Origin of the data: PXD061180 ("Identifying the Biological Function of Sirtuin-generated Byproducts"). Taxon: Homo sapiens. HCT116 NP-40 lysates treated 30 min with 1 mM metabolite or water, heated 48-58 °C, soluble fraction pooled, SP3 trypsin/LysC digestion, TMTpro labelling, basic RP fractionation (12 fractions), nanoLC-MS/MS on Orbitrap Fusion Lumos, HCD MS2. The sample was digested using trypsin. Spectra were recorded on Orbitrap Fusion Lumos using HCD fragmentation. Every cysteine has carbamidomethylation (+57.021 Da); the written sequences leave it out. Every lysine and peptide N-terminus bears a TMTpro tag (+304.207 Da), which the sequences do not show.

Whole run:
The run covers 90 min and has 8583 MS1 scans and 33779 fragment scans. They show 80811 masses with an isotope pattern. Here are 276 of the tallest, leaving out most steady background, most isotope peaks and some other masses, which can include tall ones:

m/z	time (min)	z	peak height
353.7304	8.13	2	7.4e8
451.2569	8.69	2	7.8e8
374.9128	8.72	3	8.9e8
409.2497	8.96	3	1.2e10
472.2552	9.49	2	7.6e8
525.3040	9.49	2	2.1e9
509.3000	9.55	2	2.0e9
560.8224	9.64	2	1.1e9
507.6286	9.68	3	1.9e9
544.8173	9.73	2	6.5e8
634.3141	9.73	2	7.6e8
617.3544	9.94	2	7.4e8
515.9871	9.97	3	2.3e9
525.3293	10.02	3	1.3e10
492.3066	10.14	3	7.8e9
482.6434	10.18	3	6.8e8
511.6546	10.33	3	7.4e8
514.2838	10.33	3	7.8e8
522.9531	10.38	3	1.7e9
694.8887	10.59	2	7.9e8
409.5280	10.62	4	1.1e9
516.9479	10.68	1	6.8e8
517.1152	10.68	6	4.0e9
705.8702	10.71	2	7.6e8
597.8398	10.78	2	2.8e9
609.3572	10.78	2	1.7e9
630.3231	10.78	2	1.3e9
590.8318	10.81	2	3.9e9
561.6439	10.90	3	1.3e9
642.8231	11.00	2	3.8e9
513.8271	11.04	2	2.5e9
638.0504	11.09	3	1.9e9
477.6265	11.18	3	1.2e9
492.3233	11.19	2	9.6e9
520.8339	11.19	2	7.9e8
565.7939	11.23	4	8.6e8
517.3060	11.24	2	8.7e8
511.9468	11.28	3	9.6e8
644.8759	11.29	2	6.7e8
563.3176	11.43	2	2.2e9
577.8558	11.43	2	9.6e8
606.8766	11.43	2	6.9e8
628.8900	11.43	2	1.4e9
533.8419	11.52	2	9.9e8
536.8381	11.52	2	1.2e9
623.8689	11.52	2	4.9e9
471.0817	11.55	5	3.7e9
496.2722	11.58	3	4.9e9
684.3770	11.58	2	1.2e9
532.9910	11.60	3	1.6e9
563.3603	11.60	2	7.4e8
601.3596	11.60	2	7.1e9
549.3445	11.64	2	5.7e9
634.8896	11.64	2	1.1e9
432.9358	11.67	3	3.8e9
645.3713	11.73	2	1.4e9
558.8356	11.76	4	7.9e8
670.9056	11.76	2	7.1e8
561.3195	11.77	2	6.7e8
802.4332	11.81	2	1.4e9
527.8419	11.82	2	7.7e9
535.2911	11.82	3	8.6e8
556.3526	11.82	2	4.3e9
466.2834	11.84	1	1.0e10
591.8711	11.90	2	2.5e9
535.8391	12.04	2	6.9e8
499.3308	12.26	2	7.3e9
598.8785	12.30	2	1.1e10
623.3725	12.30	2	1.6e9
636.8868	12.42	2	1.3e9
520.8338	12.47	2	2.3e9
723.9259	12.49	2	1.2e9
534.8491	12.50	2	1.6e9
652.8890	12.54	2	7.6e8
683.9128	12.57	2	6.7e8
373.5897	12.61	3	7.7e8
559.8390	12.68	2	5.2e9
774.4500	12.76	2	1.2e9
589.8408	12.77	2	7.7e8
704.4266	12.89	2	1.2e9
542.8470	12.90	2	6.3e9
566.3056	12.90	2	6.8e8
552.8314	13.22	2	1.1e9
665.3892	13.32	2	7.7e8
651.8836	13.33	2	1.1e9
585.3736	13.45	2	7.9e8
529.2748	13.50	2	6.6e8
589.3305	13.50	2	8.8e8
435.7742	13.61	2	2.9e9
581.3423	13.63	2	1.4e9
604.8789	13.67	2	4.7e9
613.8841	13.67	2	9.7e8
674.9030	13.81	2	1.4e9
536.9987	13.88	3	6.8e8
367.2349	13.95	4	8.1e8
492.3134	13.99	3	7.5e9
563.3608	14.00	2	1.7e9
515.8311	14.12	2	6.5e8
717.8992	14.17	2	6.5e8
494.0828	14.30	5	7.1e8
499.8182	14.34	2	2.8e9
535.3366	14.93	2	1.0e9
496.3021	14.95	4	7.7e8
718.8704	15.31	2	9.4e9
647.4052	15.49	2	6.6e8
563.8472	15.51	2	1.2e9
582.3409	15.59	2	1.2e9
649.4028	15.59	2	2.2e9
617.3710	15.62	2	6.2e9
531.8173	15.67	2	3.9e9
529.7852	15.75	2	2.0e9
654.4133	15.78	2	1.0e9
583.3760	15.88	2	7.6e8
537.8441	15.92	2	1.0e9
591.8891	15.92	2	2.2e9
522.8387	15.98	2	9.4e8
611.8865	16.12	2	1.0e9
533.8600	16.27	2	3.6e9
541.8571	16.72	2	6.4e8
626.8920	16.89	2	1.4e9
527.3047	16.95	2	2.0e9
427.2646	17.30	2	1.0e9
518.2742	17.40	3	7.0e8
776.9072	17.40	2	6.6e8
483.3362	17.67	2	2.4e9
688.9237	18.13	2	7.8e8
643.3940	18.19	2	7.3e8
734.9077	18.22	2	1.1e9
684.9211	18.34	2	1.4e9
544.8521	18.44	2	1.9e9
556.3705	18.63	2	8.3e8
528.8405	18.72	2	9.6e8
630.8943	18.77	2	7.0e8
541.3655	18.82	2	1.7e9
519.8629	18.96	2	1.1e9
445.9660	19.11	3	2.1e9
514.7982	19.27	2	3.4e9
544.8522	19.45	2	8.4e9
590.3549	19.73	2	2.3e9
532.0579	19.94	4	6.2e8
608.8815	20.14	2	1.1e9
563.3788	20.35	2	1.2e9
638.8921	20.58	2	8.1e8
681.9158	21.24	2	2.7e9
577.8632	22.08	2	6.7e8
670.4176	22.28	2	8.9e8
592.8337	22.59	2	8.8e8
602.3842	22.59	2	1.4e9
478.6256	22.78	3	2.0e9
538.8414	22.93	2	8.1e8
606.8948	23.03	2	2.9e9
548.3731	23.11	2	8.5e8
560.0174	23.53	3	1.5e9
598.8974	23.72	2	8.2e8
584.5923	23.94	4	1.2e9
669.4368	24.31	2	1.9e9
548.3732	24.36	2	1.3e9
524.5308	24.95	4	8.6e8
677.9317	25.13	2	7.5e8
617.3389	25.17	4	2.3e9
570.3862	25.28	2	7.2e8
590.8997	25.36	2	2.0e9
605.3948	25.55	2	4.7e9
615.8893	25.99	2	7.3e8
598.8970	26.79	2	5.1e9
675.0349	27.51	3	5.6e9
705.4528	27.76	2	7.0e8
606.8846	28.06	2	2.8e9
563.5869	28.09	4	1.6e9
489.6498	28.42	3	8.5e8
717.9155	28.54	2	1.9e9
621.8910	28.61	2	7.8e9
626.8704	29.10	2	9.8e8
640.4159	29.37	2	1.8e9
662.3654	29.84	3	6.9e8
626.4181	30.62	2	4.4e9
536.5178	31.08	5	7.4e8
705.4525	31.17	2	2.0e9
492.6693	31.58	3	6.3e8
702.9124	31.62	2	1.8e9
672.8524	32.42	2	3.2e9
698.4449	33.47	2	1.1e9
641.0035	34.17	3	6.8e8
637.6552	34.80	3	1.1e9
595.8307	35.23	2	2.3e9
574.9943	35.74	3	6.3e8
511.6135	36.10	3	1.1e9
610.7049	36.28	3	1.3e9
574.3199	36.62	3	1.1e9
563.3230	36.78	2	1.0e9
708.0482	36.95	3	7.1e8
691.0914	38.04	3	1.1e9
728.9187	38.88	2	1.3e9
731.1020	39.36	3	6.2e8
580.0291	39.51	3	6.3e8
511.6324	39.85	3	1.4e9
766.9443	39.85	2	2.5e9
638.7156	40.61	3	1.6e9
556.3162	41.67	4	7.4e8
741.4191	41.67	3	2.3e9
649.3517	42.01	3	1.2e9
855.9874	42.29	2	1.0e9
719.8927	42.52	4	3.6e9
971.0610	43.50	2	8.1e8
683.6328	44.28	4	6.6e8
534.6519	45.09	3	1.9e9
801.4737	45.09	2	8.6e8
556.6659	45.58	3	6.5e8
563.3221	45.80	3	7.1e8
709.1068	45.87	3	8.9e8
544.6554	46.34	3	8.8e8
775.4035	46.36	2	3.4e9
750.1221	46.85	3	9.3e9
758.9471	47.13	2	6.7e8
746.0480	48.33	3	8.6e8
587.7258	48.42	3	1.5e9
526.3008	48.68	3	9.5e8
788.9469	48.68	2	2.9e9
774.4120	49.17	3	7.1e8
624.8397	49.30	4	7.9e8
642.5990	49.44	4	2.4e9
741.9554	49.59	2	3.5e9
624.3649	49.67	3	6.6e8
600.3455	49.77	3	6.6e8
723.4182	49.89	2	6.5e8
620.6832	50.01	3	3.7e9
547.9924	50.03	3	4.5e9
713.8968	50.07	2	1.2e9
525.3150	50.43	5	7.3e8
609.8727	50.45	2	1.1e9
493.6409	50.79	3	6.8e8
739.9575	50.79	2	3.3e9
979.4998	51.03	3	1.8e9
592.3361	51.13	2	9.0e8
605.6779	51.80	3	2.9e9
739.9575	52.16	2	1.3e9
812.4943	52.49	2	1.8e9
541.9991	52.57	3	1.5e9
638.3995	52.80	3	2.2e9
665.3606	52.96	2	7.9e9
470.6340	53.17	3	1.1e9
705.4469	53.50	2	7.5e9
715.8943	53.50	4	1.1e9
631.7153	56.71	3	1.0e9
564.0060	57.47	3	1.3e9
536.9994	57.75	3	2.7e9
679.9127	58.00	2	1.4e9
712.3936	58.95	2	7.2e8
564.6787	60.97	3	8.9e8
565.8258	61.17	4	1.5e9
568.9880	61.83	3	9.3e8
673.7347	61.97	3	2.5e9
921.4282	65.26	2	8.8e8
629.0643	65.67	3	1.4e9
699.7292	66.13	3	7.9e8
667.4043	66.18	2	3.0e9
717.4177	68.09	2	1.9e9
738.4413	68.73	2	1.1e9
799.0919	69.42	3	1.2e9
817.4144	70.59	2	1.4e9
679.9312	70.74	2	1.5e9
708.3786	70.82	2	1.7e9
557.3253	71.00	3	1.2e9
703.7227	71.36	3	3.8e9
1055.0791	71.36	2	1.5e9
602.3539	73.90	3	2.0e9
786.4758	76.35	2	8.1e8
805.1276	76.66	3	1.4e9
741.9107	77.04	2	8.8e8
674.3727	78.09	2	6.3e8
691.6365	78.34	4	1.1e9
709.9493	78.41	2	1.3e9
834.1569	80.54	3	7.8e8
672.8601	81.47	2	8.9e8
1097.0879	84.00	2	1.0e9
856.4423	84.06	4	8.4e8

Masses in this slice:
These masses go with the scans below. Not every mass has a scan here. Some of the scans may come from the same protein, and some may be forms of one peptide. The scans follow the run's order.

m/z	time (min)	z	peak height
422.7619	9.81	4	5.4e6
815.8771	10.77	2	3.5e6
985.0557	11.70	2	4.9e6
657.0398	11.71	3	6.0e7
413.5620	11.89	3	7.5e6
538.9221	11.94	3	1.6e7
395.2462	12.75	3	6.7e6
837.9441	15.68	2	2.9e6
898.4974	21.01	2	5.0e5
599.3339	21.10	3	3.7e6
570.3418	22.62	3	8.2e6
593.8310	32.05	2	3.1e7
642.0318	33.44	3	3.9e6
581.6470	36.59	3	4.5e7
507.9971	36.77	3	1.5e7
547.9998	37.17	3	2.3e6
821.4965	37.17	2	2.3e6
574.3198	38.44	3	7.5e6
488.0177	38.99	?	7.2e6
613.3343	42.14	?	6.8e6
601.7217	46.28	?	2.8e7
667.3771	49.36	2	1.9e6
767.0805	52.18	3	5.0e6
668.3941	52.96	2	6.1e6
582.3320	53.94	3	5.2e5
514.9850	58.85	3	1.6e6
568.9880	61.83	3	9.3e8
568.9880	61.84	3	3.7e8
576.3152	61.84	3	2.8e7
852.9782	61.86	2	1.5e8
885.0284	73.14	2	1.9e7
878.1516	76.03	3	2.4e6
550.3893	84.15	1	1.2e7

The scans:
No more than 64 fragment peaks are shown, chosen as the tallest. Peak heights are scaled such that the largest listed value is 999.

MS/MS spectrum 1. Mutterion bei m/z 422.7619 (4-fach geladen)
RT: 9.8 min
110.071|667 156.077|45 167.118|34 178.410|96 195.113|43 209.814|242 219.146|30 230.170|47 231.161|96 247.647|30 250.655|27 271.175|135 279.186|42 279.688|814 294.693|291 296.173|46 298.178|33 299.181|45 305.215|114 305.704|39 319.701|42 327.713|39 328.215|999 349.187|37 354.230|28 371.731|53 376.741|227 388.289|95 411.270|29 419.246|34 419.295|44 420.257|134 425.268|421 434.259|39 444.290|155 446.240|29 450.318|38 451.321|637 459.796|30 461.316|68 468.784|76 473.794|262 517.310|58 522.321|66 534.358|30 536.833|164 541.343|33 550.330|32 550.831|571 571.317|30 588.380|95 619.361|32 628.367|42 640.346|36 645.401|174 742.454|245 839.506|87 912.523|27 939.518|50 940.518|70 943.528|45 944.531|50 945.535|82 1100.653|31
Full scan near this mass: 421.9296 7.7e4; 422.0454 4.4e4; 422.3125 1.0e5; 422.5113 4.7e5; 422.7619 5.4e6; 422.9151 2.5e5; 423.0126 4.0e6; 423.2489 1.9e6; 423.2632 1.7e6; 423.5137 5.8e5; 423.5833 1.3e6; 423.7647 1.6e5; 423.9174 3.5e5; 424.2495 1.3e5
Top candidate: RPPPPPPGHK (very high, 99%)
Fragment assignments:
110.07 → H immonium
167.12 → PP-CO internal
195.11 → PP internal
231.16 → b1++
271.18 → b2-NH3++
279.69 → b2++
294.69 → y2++
305.22 → whole tag
319.70 → b3-NH3++
328.22 → b3++
349.19 → PPPG internal
371.73 → y4++
376.74 → b4++
420.26 → y5++
425.27 → b5++
446.24 → PPPPG internal
451.32 → y1
461.32 → b1
468.78 → y6++
473.79 → b6++
517.31 → y7++
522.32 → b7++
541.34 → b2-NH3
550.83 → b8++
588.38 → y2
619.36 → b9++
645.40 → y3
742.45 → y4
839.51 → y5
1100.65 → b8

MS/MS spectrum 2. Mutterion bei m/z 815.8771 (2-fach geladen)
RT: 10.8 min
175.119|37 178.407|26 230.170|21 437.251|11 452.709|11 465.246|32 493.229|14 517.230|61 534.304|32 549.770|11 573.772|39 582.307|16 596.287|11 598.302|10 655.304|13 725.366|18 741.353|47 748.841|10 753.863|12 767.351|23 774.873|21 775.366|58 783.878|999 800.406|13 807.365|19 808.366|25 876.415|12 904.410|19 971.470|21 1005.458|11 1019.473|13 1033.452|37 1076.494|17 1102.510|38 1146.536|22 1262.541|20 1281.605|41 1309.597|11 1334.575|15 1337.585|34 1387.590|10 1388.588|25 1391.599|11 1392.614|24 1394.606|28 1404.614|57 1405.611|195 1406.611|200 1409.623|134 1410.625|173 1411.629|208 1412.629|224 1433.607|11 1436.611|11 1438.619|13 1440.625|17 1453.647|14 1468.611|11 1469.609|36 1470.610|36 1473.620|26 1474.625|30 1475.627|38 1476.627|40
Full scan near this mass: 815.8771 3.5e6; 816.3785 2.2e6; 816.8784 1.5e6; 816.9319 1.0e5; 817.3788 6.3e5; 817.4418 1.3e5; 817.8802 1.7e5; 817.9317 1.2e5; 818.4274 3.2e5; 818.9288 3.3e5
Top candidate: CMGNHELYM[Oxidation]R (high, 90%)
Fragment assignments:
175.12 → y1
437.25 → a1
452.71 → b5++
465.25 → b1
517.23 → b6++
534.30 → y4-CH4SO
573.77 → b7++
596.29 → b2
598.30 → y4
655.30 → b8++
767.35 → b4
783.88 → parent-CH4SO++
800.41 → y6-CH4SO
807.37 → parent-NH3++
876.42 → a5
904.41 → b5
971.47 → y8-CH4SO
1005.46 → a6
1033.45 → b6
1102.51 → y9-CH4SO
1146.54 → b7
1281.61 → a8
1309.60 → b8
1438.62 → b9-H2O

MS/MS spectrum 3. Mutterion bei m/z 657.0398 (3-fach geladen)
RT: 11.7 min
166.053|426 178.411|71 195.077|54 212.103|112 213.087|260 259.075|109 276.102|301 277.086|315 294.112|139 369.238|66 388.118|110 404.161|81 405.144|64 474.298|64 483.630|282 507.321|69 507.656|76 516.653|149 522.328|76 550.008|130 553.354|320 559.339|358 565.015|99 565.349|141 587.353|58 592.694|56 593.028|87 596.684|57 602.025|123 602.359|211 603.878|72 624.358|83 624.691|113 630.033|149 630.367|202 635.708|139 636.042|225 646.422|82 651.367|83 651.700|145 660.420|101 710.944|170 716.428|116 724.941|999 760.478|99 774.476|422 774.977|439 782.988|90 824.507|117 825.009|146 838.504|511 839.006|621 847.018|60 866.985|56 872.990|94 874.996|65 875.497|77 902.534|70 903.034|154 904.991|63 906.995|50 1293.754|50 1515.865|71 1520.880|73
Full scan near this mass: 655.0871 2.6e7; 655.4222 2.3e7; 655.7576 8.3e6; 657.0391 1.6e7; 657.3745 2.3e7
Top candidate: RKPDTIEVQQM[Oxidation] (very high, 99%)
Fragment assignments:
166.05 → y1
276.10 → y2-H2O
277.09 → y2-NH3
294.11 → y2
404.16 → y3-H2O
405.14 → y3-NH3
553.35 → b4++
603.88 → b5++
635.71 → parent-CH4SO+++
636.04 → parent-CH4SO+++ M+1
651.37 → parent-NH3+++
651.70 → parent-NH3+++ M+1
660.42 → b6++
716.43 → b7-NH3++
724.94 → b7++
774.48 → b8++
774.98 → b8++ M+1
838.50 → b9++
839.01 → b9++ M+1
902.53 → b10++

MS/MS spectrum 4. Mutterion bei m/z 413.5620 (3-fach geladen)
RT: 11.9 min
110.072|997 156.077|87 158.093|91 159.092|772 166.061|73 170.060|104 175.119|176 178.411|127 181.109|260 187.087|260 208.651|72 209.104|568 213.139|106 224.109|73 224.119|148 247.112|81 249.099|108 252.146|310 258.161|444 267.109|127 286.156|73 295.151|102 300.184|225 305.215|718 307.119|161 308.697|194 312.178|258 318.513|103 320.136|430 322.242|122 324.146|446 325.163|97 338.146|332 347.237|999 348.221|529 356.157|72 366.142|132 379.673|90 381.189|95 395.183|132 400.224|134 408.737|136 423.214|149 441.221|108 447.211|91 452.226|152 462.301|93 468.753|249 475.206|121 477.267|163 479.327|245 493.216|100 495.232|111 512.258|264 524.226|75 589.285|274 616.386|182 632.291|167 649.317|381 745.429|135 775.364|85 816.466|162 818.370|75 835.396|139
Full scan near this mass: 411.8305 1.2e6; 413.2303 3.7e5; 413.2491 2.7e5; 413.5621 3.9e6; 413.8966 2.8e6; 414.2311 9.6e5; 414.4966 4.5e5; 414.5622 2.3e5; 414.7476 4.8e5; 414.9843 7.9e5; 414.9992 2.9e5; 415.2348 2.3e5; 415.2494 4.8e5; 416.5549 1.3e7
Top candidate: VWHAEHR (very high, 99%)
Fragment assignments:
110.07 → H immonium
158.09 → y1-NH3
159.09 → W immonium
175.12 → y1
295.15 → y2-NH3
305.22 → whole tag
312.18 → y2
320.14 → HAE-H2O internal
325.16 → y5++
338.15 → HAE internal
395.18 → WHA internal
423.21 → y3-H2O
441.22 → y3
475.21 → HAEH internal
495.23 → y4-NH3
512.26 → y4
524.23 → WHAE internal
632.29 → y5-NH3
649.32 → y5
818.37 → y6-NH3
835.40 → y6

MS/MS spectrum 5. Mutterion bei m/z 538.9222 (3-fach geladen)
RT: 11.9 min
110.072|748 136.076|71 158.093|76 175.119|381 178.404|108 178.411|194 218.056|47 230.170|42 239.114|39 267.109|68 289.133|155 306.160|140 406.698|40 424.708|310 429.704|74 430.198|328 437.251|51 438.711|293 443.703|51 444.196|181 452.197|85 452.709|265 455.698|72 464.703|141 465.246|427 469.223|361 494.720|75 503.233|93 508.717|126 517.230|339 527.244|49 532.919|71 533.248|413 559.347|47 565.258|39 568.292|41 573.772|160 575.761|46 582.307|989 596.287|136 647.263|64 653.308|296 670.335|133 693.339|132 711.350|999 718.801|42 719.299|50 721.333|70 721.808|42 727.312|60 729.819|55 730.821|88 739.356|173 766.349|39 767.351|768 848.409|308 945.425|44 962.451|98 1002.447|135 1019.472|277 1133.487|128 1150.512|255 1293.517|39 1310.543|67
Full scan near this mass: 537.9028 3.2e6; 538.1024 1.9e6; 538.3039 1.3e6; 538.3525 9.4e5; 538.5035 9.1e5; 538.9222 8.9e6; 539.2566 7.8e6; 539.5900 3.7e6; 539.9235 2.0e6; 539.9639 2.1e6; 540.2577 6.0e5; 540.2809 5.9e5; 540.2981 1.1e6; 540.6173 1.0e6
Against scan 2, this peptide measures about 15.99 Da lighter. Recurring here: that scan's b1, b2, b4, b5++, b6++, b7++ and y1. Moved by the same mass: scan 2's y4 to 582.31.
Top candidate: CMGNHELYMR (very high, 99%)
Fragment assignments:
110.07 → H immonium
136.08 → Y immonium
158.09 → y1-NH3
175.12 → y1
239.11 → HE-CO internal
267.11 → HE internal
289.13 → y2-NH3
306.16 → y2
424.71 → y6++
437.25 → a1
443.70 → b5-H2O++
444.20 → b5-NH3++
452.20 → y3-NH3
452.71 → b5++
465.25 → b1
469.22 → y3
508.72 → b6-NH3++
517.23 → b6++
532.92 → parent-H2O+++
533.25 → parent-NH3+++
565.26 → b7-NH3++
568.29 → a2
573.77 → b7++
575.76 → y9++
582.31 → y4
596.29 → b2
653.31 → b3
693.34 → y5-H2O
711.35 → y5
739.36 → a4
767.35 → b4
848.41 → y6
945.43 → y7-NH3
962.45 → y7
1002.45 → y8-NH3
1019.47 → y8
1133.49 → y9-NH3
1150.51 → y9

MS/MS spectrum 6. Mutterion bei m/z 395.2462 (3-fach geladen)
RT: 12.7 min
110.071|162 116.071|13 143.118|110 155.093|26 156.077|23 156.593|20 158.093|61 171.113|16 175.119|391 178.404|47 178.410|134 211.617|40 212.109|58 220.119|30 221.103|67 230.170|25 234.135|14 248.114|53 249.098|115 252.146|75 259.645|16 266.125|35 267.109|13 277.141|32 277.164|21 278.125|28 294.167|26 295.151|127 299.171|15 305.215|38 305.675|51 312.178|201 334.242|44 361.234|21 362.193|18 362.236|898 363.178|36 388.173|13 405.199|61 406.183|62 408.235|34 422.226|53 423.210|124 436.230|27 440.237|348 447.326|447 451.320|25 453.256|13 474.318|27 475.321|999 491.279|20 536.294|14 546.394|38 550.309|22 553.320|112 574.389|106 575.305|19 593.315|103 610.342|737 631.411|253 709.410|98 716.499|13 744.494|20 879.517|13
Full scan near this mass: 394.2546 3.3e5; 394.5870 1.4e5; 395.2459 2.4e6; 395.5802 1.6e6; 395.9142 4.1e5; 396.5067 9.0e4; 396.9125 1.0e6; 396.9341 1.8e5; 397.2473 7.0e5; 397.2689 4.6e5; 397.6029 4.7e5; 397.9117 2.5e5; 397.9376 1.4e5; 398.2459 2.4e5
Top candidate: GLVGLQHR (very high, 99%)
Fragment assignments:
110.07 → H immonium
143.12 → GL-CO internal
156.59 → y2++
158.09 → y1-NH3
171.11 → GL internal
175.12 → y1
212.11 → y3-NH3++
266.13 → QH internal
277.16 → y4++
294.17 → y2-H2O
295.15 → y2-NH3
299.17 → GLQ internal
305.22 → whole tag
305.68 → y5++
312.18 → y2
334.24 → a1
362.24 → b1
422.23 → y3-H2O
423.21 → y3-NH3
436.23 → GLQH internal
440.24 → y3
447.33 → a2
475.32 → b2
536.29 → y4-NH3
546.39 → a3
553.32 → y4
574.39 → b3
593.32 → y5-NH3
610.34 → y5
631.41 → b4
709.41 → y6
716.50 → a5
744.49 → b5

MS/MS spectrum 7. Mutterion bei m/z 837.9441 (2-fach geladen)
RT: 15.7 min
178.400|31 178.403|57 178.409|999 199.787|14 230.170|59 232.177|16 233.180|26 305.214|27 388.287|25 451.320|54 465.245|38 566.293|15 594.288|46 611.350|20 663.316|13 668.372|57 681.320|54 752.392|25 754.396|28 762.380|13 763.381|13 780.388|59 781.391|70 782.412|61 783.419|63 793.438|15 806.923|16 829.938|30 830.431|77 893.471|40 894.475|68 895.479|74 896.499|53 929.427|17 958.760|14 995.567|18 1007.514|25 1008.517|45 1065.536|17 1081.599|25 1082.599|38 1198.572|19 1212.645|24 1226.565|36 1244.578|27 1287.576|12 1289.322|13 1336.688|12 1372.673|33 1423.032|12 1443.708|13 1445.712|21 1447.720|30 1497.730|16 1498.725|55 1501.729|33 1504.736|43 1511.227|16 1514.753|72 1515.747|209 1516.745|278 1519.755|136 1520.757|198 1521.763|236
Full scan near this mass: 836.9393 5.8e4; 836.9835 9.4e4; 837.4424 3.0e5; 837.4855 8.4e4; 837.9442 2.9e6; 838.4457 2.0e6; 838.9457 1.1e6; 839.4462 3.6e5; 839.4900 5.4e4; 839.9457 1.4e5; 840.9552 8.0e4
Top candidate: CESVINGCK (high, 90%)
Fragment assignments:
305.21 → whole tag
451.32 → y1
465.25 → b1
566.29 → a2
594.29 → b2
611.35 → y2
668.37 → y3
681.32 → b3
752.39 → a4
762.38 → b4-H2O
780.39 → b4
782.41 → y4
893.47 → b5
1007.51 → b6
1081.60 → y7

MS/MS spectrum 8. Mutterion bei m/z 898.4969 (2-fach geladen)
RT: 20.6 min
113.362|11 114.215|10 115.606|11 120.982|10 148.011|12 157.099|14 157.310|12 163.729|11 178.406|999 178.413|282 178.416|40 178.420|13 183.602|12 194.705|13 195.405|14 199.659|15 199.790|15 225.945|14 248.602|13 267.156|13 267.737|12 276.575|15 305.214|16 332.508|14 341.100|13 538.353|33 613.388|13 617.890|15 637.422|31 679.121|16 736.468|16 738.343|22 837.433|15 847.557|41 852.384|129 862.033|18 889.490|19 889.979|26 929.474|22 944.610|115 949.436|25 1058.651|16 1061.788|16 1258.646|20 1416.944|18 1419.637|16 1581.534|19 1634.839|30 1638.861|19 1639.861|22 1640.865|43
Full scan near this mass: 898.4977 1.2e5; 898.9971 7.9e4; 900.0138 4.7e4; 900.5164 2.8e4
Top candidate: SGCENPPIVSK (very high, 99%)
Fragment assignments:
305.21 → whole tag
538.35 → y2
637.42 → y3
738.34 → b4
847.56 → y5
852.38 → b5
889.49 → parent-H2O++
889.98 → parent-NH3++
944.61 → y6
949.44 → b6
1058.65 → y7
1258.65 → b9

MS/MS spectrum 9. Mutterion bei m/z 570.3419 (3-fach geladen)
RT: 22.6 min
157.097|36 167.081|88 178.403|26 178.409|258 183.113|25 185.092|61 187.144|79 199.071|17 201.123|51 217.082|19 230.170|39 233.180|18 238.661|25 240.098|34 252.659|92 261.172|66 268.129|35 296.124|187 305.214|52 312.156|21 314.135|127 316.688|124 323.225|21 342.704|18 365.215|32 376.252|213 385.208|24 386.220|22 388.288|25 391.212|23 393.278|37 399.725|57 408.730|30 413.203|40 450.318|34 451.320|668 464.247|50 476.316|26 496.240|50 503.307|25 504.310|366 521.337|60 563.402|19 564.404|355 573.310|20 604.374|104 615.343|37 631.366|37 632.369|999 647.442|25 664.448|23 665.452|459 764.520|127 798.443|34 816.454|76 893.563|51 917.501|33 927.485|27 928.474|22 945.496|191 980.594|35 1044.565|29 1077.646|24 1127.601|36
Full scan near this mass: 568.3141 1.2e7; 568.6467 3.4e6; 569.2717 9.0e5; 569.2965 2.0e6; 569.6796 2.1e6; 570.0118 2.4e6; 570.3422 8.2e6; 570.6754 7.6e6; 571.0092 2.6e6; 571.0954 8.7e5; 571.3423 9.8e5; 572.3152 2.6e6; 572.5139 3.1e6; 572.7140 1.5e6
Top candidate: AQQPSEVTLK (very high, 99%)
Fragment assignments:
157.10 → PS-CO internal
167.08 → PS-H2O internal
183.11 → VT-H2O internal
185.09 → PS internal
199.07 → SE-H2O internal
201.12 → VT internal
217.08 → SE internal
296.12 → PSE-H2O internal
305.21 → whole tag
314.14 → PSE internal
376.25 → b1
413.20 → PSEV internal
451.32 → y1
476.32 → a2
504.31 → b2
564.40 → y2
604.37 → a3
615.34 → b3-NH3
632.37 → b3
647.44 → y3-H2O
665.45 → y3
764.52 → y4
798.44 → b5-H2O
816.45 → b5
893.56 → y5
917.50 → a6
927.49 → b6-H2O
928.47 → b6-NH3
945.50 → b6
980.59 → y6
1044.57 → b7
1077.65 → y7
1127.60 → b8-H2O

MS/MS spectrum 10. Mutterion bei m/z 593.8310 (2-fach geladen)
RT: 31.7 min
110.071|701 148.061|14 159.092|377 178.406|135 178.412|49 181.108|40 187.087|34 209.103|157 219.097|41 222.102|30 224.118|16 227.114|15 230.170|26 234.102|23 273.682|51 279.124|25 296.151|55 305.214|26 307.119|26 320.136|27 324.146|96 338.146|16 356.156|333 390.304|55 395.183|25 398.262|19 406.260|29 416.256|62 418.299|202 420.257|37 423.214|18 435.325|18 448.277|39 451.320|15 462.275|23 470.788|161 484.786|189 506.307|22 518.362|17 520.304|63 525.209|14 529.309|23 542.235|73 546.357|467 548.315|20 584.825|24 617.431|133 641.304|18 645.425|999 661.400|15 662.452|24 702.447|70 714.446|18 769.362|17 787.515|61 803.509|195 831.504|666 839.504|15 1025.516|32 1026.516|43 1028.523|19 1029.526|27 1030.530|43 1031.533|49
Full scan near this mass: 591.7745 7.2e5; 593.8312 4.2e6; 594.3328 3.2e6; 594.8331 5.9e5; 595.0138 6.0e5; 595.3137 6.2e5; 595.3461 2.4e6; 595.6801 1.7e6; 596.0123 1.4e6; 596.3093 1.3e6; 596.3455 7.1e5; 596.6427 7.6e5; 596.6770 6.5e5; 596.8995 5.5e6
Top candidate: IQVWHAE (very high, 99%)
Fragment assignments:
110.07 → H immonium
148.06 → y1
159.09 → W immonium
181.11 → HA-CO internal
209.10 → HA internal
219.10 → y2
296.15 → WH-CO internal
305.21 → whole tag
324.15 → WH internal
338.15 → y3-H2O
356.16 → y3
390.30 → a1
395.18 → WHA internal
418.30 → b1
423.21 → VWH internal
484.79 → b5++
518.36 → a2
520.30 → b6++
542.24 → y4
546.36 → b2
584.83 → parent-H2O++
617.43 → a3
641.30 → y5
645.43 → b3
769.36 → y6
803.51 → a4
831.50 → b4

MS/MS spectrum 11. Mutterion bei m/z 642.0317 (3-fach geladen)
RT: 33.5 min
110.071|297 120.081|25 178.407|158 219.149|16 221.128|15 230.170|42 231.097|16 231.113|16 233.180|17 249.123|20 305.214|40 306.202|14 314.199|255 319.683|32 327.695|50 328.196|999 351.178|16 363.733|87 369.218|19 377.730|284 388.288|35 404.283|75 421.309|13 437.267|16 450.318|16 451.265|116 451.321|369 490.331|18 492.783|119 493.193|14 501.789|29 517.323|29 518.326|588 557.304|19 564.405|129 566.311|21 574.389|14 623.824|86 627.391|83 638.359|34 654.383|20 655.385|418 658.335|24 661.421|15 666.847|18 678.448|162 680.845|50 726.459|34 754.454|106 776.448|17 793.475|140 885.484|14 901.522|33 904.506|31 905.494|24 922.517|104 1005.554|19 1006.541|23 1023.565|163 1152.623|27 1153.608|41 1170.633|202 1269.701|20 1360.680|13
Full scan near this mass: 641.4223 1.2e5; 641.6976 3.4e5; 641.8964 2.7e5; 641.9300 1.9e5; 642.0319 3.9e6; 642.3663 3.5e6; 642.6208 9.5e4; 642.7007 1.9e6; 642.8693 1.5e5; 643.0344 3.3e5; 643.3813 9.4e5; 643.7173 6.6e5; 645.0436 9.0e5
Top candidate: VNHVFTEDNLK (very high, 99%)
Fragment assignments:
110.07 → H immonium
120.08 → F immonium
221.13 → FT-CO internal
231.10 → TE internal
231.11 → FT-H2O internal
249.12 → FT internal
305.21 → whole tag
319.68 → b3-NH3++
328.20 → b3++
351.18 → NHV internal
369.22 → b4-NH3++
377.73 → b4++
404.28 → b1
451.27 → b5++
451.32 → y1
490.33 → a2
492.78 → b6-H2O++
493.19 → FTED internal
501.79 → b6++
518.33 → b2
557.30 → b7-H2O++
564.41 → y2
566.31 → b7++
623.82 → b8++
627.39 → a3
638.36 → b3-NH3
655.39 → b3
661.42 → y3-NH3
678.45 → y3
680.85 → b9++
726.46 → a4
754.45 → b4
776.45 → y4-NH3
793.48 → y4
901.52 → b5
904.51 → y5-H2O
905.49 → y5-NH3
922.52 → y5
1005.55 → y6-H2O
1006.54 → y6-NH3
1023.57 → y6
1152.62 → y7-H2O
1153.61 → y7-NH3
1170.63 → y7
1269.70 → y8
1360.68 → b9

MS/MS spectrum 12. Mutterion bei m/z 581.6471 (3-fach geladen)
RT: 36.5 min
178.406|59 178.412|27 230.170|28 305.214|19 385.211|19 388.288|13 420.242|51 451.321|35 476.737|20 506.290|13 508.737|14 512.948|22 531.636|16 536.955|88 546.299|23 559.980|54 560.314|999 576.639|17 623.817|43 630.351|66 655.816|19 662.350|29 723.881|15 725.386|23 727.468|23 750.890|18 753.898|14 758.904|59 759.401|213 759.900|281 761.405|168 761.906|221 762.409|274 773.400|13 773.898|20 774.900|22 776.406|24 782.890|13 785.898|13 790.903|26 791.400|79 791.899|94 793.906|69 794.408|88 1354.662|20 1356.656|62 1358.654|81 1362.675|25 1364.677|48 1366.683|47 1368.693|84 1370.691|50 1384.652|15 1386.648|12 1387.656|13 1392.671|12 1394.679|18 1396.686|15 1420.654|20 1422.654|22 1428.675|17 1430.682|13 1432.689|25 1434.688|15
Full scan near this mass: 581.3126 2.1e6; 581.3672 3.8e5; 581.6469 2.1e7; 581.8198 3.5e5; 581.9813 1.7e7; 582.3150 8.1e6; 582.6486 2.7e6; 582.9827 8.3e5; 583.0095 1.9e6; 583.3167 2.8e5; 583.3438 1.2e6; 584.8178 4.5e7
Top candidate: no reliable match

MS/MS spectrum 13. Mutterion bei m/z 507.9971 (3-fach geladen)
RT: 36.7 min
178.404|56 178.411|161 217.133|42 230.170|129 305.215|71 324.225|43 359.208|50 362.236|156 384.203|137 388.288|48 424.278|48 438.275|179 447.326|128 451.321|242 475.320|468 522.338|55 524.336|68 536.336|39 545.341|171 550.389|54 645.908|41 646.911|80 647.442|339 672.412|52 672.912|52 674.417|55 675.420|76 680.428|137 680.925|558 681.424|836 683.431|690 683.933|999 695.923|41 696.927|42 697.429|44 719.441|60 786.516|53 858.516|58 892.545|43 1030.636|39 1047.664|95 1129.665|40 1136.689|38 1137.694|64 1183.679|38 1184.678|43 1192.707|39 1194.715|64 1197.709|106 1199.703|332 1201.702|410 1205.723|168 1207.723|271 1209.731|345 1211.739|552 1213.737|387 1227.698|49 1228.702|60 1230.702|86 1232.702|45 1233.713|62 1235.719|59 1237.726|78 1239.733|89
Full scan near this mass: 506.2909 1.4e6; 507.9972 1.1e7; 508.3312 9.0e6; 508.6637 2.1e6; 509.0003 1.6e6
Top candidate: GIPFRPVK (very high, 99%)
Fragment assignments:
305.22 → whole tag
324.23 → y3++
362.24 → b1
438.28 → b5++
447.33 → a2
451.32 → y1
475.32 → b2
524.34 → y6++
536.34 → b7++
550.39 → y2
647.44 → y3
719.44 → b4
786.52 → y4-NH3
858.52 → b5-NH3
1030.64 → y6-NH3
1047.66 → y6

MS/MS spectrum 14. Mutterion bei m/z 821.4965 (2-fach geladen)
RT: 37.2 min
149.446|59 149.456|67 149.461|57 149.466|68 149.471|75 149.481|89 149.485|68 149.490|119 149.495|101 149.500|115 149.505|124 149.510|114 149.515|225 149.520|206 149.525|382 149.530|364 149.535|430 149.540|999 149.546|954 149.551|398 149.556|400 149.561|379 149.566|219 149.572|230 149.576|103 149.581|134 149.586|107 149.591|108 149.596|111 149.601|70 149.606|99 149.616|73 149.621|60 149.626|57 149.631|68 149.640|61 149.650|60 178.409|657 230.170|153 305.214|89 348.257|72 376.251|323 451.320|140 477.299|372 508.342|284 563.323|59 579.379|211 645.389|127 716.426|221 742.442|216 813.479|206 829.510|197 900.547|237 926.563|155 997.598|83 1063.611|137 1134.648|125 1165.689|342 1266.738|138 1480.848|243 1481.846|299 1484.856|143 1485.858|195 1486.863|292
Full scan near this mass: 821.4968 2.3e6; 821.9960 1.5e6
Top candidate: ATPAALAYAGK (very high, 99%)
Fragment assignments:
305.21 → whole tag
348.26 → a1
376.25 → b1
451.32 → y1
477.30 → b2
508.34 → y2
579.38 → y3
645.39 → b4
716.43 → b5
742.44 → y4
813.48 → y5
829.51 → b6
900.55 → b7
926.56 → y6
997.60 → y7
1063.61 → b8
1134.65 → b9
1165.69 → y9
1266.74 → y10

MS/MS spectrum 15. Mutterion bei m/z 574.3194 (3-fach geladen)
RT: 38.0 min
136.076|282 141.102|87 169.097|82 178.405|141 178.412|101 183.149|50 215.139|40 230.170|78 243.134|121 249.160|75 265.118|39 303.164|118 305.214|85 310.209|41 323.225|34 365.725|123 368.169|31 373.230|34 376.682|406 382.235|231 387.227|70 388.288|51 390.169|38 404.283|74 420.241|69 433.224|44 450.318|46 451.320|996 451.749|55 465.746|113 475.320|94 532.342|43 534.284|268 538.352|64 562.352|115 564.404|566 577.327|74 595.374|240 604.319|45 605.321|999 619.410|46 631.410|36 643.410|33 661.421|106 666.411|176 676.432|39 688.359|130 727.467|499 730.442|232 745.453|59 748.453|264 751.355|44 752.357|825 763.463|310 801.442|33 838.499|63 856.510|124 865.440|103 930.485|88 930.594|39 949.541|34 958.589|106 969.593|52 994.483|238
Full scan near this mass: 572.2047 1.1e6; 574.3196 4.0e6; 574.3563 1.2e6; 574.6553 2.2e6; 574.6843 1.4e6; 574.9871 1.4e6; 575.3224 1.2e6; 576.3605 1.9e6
Top candidate: DNAM[Oxidation]LEYLK (very high, 99%)
Fragment assignments:
136.08 → Y immonium
215.14 → LE-CO internal
243.13 → LE internal
305.21 → whole tag
390.17 → M[Oxidation]LE internal
420.24 → b1
451.32 → y1
534.28 → b2
564.40 → y2
577.33 → a3
605.32 → b3
688.36 → b4-CH4SO
727.47 → y3
752.36 → b4
801.44 → b5-CH4SO
838.50 → y4-H2O
856.51 → y4
865.44 → b5
930.49 → b6-CH4SO
969.59 → y5
994.48 → b6

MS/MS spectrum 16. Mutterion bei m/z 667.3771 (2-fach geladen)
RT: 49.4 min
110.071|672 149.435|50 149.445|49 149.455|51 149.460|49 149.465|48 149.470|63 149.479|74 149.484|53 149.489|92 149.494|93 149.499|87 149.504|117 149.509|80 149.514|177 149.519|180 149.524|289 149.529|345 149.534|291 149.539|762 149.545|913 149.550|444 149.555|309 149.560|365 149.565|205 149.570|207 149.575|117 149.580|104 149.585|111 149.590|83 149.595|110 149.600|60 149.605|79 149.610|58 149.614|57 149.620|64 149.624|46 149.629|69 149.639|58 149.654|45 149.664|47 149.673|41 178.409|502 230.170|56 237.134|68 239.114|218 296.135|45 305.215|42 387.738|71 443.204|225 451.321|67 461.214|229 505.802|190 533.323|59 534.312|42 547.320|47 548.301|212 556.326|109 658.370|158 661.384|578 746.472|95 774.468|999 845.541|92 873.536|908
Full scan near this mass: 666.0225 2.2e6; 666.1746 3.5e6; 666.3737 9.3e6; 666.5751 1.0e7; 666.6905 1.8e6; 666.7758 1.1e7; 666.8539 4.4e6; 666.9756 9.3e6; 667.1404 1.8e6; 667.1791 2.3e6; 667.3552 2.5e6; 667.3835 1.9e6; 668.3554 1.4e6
Top candidate: GGELLVHTGF (very high, 98%)
Fragment assignments:
110.07 → H immonium
296.14 → HTG internal
305.22 → whole tag
443.20 → y4-H2O
461.21 → y4
505.80 → b7++
547.32 → b8-H2O++
548.30 → b3
556.33 → b8++
658.37 → parent-H2O++
661.38 → b4
746.47 → a5
774.47 → b5
845.54 → a6
873.54 → b6

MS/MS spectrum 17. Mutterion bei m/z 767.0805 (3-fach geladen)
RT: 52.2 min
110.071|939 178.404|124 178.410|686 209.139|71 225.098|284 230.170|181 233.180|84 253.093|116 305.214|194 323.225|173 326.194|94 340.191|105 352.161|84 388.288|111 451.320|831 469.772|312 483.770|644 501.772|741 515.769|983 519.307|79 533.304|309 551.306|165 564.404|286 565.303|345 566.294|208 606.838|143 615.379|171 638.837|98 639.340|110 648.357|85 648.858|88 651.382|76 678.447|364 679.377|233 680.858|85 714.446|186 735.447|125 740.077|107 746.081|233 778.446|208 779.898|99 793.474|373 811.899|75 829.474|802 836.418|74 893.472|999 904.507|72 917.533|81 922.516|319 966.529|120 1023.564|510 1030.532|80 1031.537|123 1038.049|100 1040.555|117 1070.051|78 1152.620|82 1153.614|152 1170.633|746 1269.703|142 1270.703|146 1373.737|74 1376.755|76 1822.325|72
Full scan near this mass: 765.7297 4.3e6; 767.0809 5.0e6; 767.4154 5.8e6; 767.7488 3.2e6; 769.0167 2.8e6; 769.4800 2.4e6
Against scan 11, this peptide measures about 375.15 Da heavier. Recurring here: scan 11's y1, y2, y3, y4, y5, y6, y7 and y8. Moved by the same mass, divided by the ion's charge: that scan's b2 to 893.47 (b6 here), b3 to 1030.53 (b7 here), b3++ to 515.77 (b7++ here), b4++ to 565.30 (b8++ here), b5++ to 638.84 (b9++ here).
Top candidate: GM[Oxidation]GLVN[Deamidated]HVFTEDNLK (very high, 99%)
Fragment assignments:
110.07 → H immonium
225.10 → N[Deamidated]H-CO internal
253.09 → N[Deamidated]H internal
305.21 → whole tag
352.16 → VN[Deamidated]H internal
451.32 → y1
515.77 → b7++
564.40 → y2
565.30 → b8++
566.29 → b3
615.38 → b4-CH4SO
638.84 → b9++
639.34 → b9++ M+1
651.38 → a4
678.45 → y3
679.38 → b4
714.45 → b5-CH4SO
778.45 → b5
793.47 → y4
829.47 → b6-CH4SO
893.47 → b6
904.51 → y5-H2O
922.52 → y5
966.53 → b7-CH4SO
1023.56 → y6
1030.53 → b7
1152.62 → y7-H2O
1153.61 → y7-NH3
1170.63 → y7
1269.70 → y8
1270.70 → y8 M+1

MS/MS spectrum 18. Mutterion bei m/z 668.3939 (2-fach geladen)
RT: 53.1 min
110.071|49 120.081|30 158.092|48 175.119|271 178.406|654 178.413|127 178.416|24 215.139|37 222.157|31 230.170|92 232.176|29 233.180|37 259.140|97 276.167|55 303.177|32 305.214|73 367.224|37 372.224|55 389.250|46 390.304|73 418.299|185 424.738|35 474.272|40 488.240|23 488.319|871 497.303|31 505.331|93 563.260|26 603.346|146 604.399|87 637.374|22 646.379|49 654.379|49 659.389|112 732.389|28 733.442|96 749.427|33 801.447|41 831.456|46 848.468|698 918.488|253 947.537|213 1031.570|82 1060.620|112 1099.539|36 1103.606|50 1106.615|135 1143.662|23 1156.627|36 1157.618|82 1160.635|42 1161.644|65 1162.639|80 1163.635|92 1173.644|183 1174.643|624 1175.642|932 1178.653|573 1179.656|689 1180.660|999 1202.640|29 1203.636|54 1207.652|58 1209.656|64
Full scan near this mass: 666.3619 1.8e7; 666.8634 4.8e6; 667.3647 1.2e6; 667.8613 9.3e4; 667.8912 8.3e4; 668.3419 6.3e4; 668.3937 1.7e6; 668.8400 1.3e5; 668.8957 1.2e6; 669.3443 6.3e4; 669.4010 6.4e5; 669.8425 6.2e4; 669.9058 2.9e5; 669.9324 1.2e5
Top candidate: LSVEDVLTR (very high, 99%)
Fragment assignments:
158.09 → y1-NH3
175.12 → y1
259.14 → y2-NH3
276.17 → y2
305.21 → whole tag
372.22 → y3-NH3
389.25 → y3
390.30 → a1
418.30 → b1
488.32 → y4
505.33 → b2
603.35 → y5
604.40 → b3
659.39 → parent-H2O++
732.39 → y6
733.44 → b4
831.46 → y7
848.47 → b5
918.49 → y8
947.54 → b6
1060.62 → b7
1143.66 → b8-H2O

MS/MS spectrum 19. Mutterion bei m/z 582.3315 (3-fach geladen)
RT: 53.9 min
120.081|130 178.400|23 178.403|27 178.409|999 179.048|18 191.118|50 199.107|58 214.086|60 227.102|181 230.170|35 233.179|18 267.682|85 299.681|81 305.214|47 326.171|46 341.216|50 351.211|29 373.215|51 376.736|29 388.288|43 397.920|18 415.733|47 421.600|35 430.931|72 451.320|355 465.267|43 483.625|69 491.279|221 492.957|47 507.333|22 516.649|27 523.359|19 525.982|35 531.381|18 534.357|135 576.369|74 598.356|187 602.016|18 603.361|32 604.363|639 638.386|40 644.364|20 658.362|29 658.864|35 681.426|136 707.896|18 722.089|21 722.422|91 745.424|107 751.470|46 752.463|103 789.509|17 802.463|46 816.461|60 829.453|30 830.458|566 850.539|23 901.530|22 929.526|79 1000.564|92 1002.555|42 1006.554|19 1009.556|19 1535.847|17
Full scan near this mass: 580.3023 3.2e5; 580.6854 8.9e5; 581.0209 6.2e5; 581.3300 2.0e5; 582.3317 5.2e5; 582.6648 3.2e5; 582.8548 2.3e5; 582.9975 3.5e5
Top candidate: GEIPEVAFM[Oxidation]K (very high, 99%)
Fragment assignments:
120.08 → F immonium
199.11 → PE-CO internal
227.10 → PE internal
267.68 → y2-CH4SO++
299.68 → y2++
305.21 → whole tag
326.17 → PEV internal
341.22 → y3-CH4SO++
373.22 → y3++
451.32 → y1
491.28 → b2
534.36 → y2-CH4SO
576.37 → a3
598.36 → y2
604.36 → b3
681.43 → y3-CH4SO
745.42 → y3
752.46 → y4-CH4SO
802.46 → a5
816.46 → y4
830.46 → b5
901.53 → a6
929.53 → b6
1000.56 → b7

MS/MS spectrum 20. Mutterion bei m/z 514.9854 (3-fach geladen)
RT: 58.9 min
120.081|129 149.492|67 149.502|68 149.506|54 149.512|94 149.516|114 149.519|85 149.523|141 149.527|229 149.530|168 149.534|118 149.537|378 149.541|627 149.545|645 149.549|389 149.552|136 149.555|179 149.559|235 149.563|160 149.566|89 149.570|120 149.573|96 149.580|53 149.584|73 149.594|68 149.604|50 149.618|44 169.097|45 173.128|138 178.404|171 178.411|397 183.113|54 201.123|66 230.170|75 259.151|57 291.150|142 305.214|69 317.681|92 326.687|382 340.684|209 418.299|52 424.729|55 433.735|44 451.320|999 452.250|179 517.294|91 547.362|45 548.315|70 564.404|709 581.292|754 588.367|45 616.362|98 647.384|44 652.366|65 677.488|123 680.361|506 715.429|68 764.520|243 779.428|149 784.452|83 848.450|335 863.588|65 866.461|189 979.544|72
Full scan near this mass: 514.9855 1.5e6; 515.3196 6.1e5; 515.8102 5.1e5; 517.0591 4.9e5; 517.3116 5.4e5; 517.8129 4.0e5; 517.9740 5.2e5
Top candidate: M[Oxidation]LDSVLLK (moderate, 75%) / M[Oxidation]LDVSLLK (very low, 25%)
Fragment assignments (first sequence):
305.21 → whole tag
451.32 → y1
452.25 → b1
564.40 → y2
616.36 → b3-CH4SO
652.37 → a3
677.49 → y3
680.36 → b3
848.45 → b5-H2O
863.59 → y5
866.46 → b5
979.54 → b6

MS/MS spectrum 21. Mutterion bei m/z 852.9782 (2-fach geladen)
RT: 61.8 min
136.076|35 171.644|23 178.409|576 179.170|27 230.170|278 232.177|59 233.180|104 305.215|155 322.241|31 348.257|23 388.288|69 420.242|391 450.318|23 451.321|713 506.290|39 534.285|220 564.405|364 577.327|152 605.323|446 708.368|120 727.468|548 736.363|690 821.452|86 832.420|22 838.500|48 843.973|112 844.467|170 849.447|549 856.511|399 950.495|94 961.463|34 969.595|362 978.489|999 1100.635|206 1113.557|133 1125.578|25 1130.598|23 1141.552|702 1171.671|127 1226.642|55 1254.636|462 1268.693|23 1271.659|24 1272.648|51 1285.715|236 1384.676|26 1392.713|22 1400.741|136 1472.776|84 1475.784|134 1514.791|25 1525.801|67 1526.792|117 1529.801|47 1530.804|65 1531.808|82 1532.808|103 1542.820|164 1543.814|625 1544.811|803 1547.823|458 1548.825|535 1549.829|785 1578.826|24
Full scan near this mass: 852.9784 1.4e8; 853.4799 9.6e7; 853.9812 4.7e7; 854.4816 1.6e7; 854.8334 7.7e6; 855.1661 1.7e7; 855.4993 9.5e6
Relative to scan 15, this peptide measures about 15.99 Da lighter. Shared peaks include scan 15's b1, b2, b3, y1, y2, y3, y4 and y5. Moved by the same mass: scan 15's b4 to 736.36, b5 to 849.45, b6 to 978.49.
Top candidate: DNAMLEYLK (very high, 99%)
Fragment assignments:
136.08 → Y immonium
305.22 → whole tag
420.24 → b1
451.32 → y1
506.29 → a2
534.29 → b2
564.41 → y2
577.33 → a3
605.32 → b3
708.37 → a4
727.47 → y3
736.36 → b4
821.45 → a5
832.42 → b5-NH3
838.50 → y4-H2O
843.97 → parent-H2O++
844.47 → parent-NH3++
849.45 → b5
856.51 → y4
950.50 → a6
961.46 → b6-NH3
969.60 → y5
978.49 → b6
1100.64 → y6
1113.56 → a7
1141.55 → b7
1171.67 → y7
1226.64 → a8
1254.64 → b8
1268.69 → y8-NH3
1285.72 → y8

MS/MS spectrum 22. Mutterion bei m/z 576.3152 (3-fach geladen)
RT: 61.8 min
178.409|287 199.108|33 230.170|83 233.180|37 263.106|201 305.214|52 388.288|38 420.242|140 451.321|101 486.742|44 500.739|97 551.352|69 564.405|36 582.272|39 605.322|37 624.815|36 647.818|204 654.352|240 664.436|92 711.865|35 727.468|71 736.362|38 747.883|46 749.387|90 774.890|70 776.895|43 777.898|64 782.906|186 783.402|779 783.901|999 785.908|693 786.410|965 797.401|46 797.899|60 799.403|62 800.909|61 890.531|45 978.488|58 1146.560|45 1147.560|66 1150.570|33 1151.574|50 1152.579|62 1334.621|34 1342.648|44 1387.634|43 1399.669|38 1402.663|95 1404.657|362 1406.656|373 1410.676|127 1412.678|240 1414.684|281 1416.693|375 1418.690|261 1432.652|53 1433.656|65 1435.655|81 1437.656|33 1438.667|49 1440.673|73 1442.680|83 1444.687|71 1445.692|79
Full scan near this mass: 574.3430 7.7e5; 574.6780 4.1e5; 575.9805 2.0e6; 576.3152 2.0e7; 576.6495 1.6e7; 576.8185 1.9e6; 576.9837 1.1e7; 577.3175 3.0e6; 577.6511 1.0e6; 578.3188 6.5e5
Top candidate: DNAMLEYLK, carrying a sodium ion in place of a proton (+21.982 Da) at an undetermined site (low, 40%) / another sequence or form (low, 60%)
Fragment assignments:
305.21 → whole tag
420.24 → b1
451.32 → y1
564.41 → y2
605.32 → b3
654.35 → y8++
727.47 → y3
736.36 → b4

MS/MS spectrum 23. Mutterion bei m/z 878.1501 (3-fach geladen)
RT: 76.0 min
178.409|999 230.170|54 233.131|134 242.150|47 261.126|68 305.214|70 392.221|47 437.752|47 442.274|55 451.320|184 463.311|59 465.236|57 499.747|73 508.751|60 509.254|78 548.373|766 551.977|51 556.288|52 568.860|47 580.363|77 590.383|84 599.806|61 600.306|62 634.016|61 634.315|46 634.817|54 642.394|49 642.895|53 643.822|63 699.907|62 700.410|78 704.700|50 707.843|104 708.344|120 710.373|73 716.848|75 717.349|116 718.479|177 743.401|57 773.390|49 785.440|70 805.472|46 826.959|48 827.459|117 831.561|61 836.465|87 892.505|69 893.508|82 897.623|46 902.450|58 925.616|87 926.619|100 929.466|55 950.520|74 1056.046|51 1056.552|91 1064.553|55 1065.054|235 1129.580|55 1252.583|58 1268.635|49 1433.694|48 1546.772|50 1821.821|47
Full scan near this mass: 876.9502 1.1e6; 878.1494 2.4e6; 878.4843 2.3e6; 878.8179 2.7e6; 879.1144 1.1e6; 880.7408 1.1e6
Top candidate: HSVDGESLSSELQQLGLPK (very high, 99%)
Fragment assignments:
305.21 → whole tag
442.27 → b1
451.32 → y1
465.24 → b6++
499.75 → b7-H2O++
508.75 → b7++
548.37 → y2
556.29 → b8-H2O++
599.81 → b9-H2O++
600.31 → b9-H2O++ M+1
700.41 → y10-NH3++
707.84 → b11-H2O++
708.34 → b11-H2O++ M+1
716.85 → b11++
717.35 → b11++ M+1
718.48 → y4
743.40 → b4
773.39 → b12++
831.56 → y5
929.47 → b6
1129.58 → b8

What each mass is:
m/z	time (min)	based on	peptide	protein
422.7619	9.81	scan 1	RPPPPPPGHK	ASAP1
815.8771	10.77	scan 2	CMGNHELYM[Oxidation]R	EZR (or a close relative)
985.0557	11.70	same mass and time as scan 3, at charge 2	RKPDTIEVQQM[Oxidation]	EZR (or a close relative)
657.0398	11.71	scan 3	RKPDTIEVQQM[Oxidation]	EZR (or a close relative)
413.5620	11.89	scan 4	VWHAEHR	EZR
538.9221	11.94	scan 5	CMGNHELYMR	EZR (or a close relative)
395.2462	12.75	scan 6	GLVGLQHR	PPAT
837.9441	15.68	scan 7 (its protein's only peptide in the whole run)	CESVINGCK	NOTCH1 (rests on one peptide)
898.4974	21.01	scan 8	SGCENPPIVSK	TOX4
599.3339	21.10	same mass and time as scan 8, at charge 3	SGCENPPIVSK	TOX4
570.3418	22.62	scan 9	AQQPSEVTLK	ASAP1
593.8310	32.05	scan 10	IQVWHAE	EZR
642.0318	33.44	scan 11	VNHVFTEDNLK	PPAT
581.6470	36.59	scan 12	unassigned	-
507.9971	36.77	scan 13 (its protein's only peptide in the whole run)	GIPFRPVK	TRMT2A (rests on one peptide)
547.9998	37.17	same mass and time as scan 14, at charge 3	ATPAALAYAGK	PPAT
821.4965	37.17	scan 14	ATPAALAYAGK	PPAT
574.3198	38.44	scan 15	DNAM[Oxidation]LEYLK	EZR
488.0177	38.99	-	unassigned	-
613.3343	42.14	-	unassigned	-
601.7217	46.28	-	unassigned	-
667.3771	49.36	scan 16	GGELLVHTGF	AGTRAP
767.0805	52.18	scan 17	GM[Oxidation]GLVN[Deamidated]HVFTEDNLK	PPAT
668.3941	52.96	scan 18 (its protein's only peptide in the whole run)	LSVEDVLTR	TBC1D17 (rests on one peptide)
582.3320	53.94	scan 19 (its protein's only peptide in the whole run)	GEIPEVAFM[Oxidation]K	NXF1 (rests on one peptide)
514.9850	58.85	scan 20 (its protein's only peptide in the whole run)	M[Oxidation]LDSVLLK (uncertain)	SOS2, if the peptide is right (rests on one peptide)
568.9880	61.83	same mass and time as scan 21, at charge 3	DNAMLEYLK	EZR
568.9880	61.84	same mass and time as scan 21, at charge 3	DNAMLEYLK	EZR
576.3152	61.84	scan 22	DNAMLEYLK and a sodium ion in place of a proton (+21.982 Da), position not fixed by the fragments (only a guess)	EZR, if the peptide is right
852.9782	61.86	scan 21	DNAMLEYLK	EZR
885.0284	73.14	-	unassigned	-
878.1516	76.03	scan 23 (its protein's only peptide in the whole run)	HSVDGESLSSELQQLGLPK	COMMD4 (rests on one peptide)
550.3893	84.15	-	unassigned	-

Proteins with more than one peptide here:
- Scans 1 and 9: 2 peptides of Arf-GAP with SH3 domain, ANK repeat and PH domain-containing protein 1 (ASAP1, Q9ULH1). These scans cover residues 826-835 and 1011-1020 of its 1129 residues.
- Scans 2, 3, 4, 5, 10, 15 and 21: 5 peptides of Ezrin (EZR, P15311). These scans cover residues 172-180, 185-193, 284-293 and 295-305 of its 586 residues. 2 of the peptides could also come from a close relative. Scan 22 may belong here too.
- Scans 6, 11, 14 and 17: 4 peptides of Amidophosphoribosyltransferase (PPAT, Q06203). These scans cover residues 36-43, 66-80 and 328-338 of its 517 residues.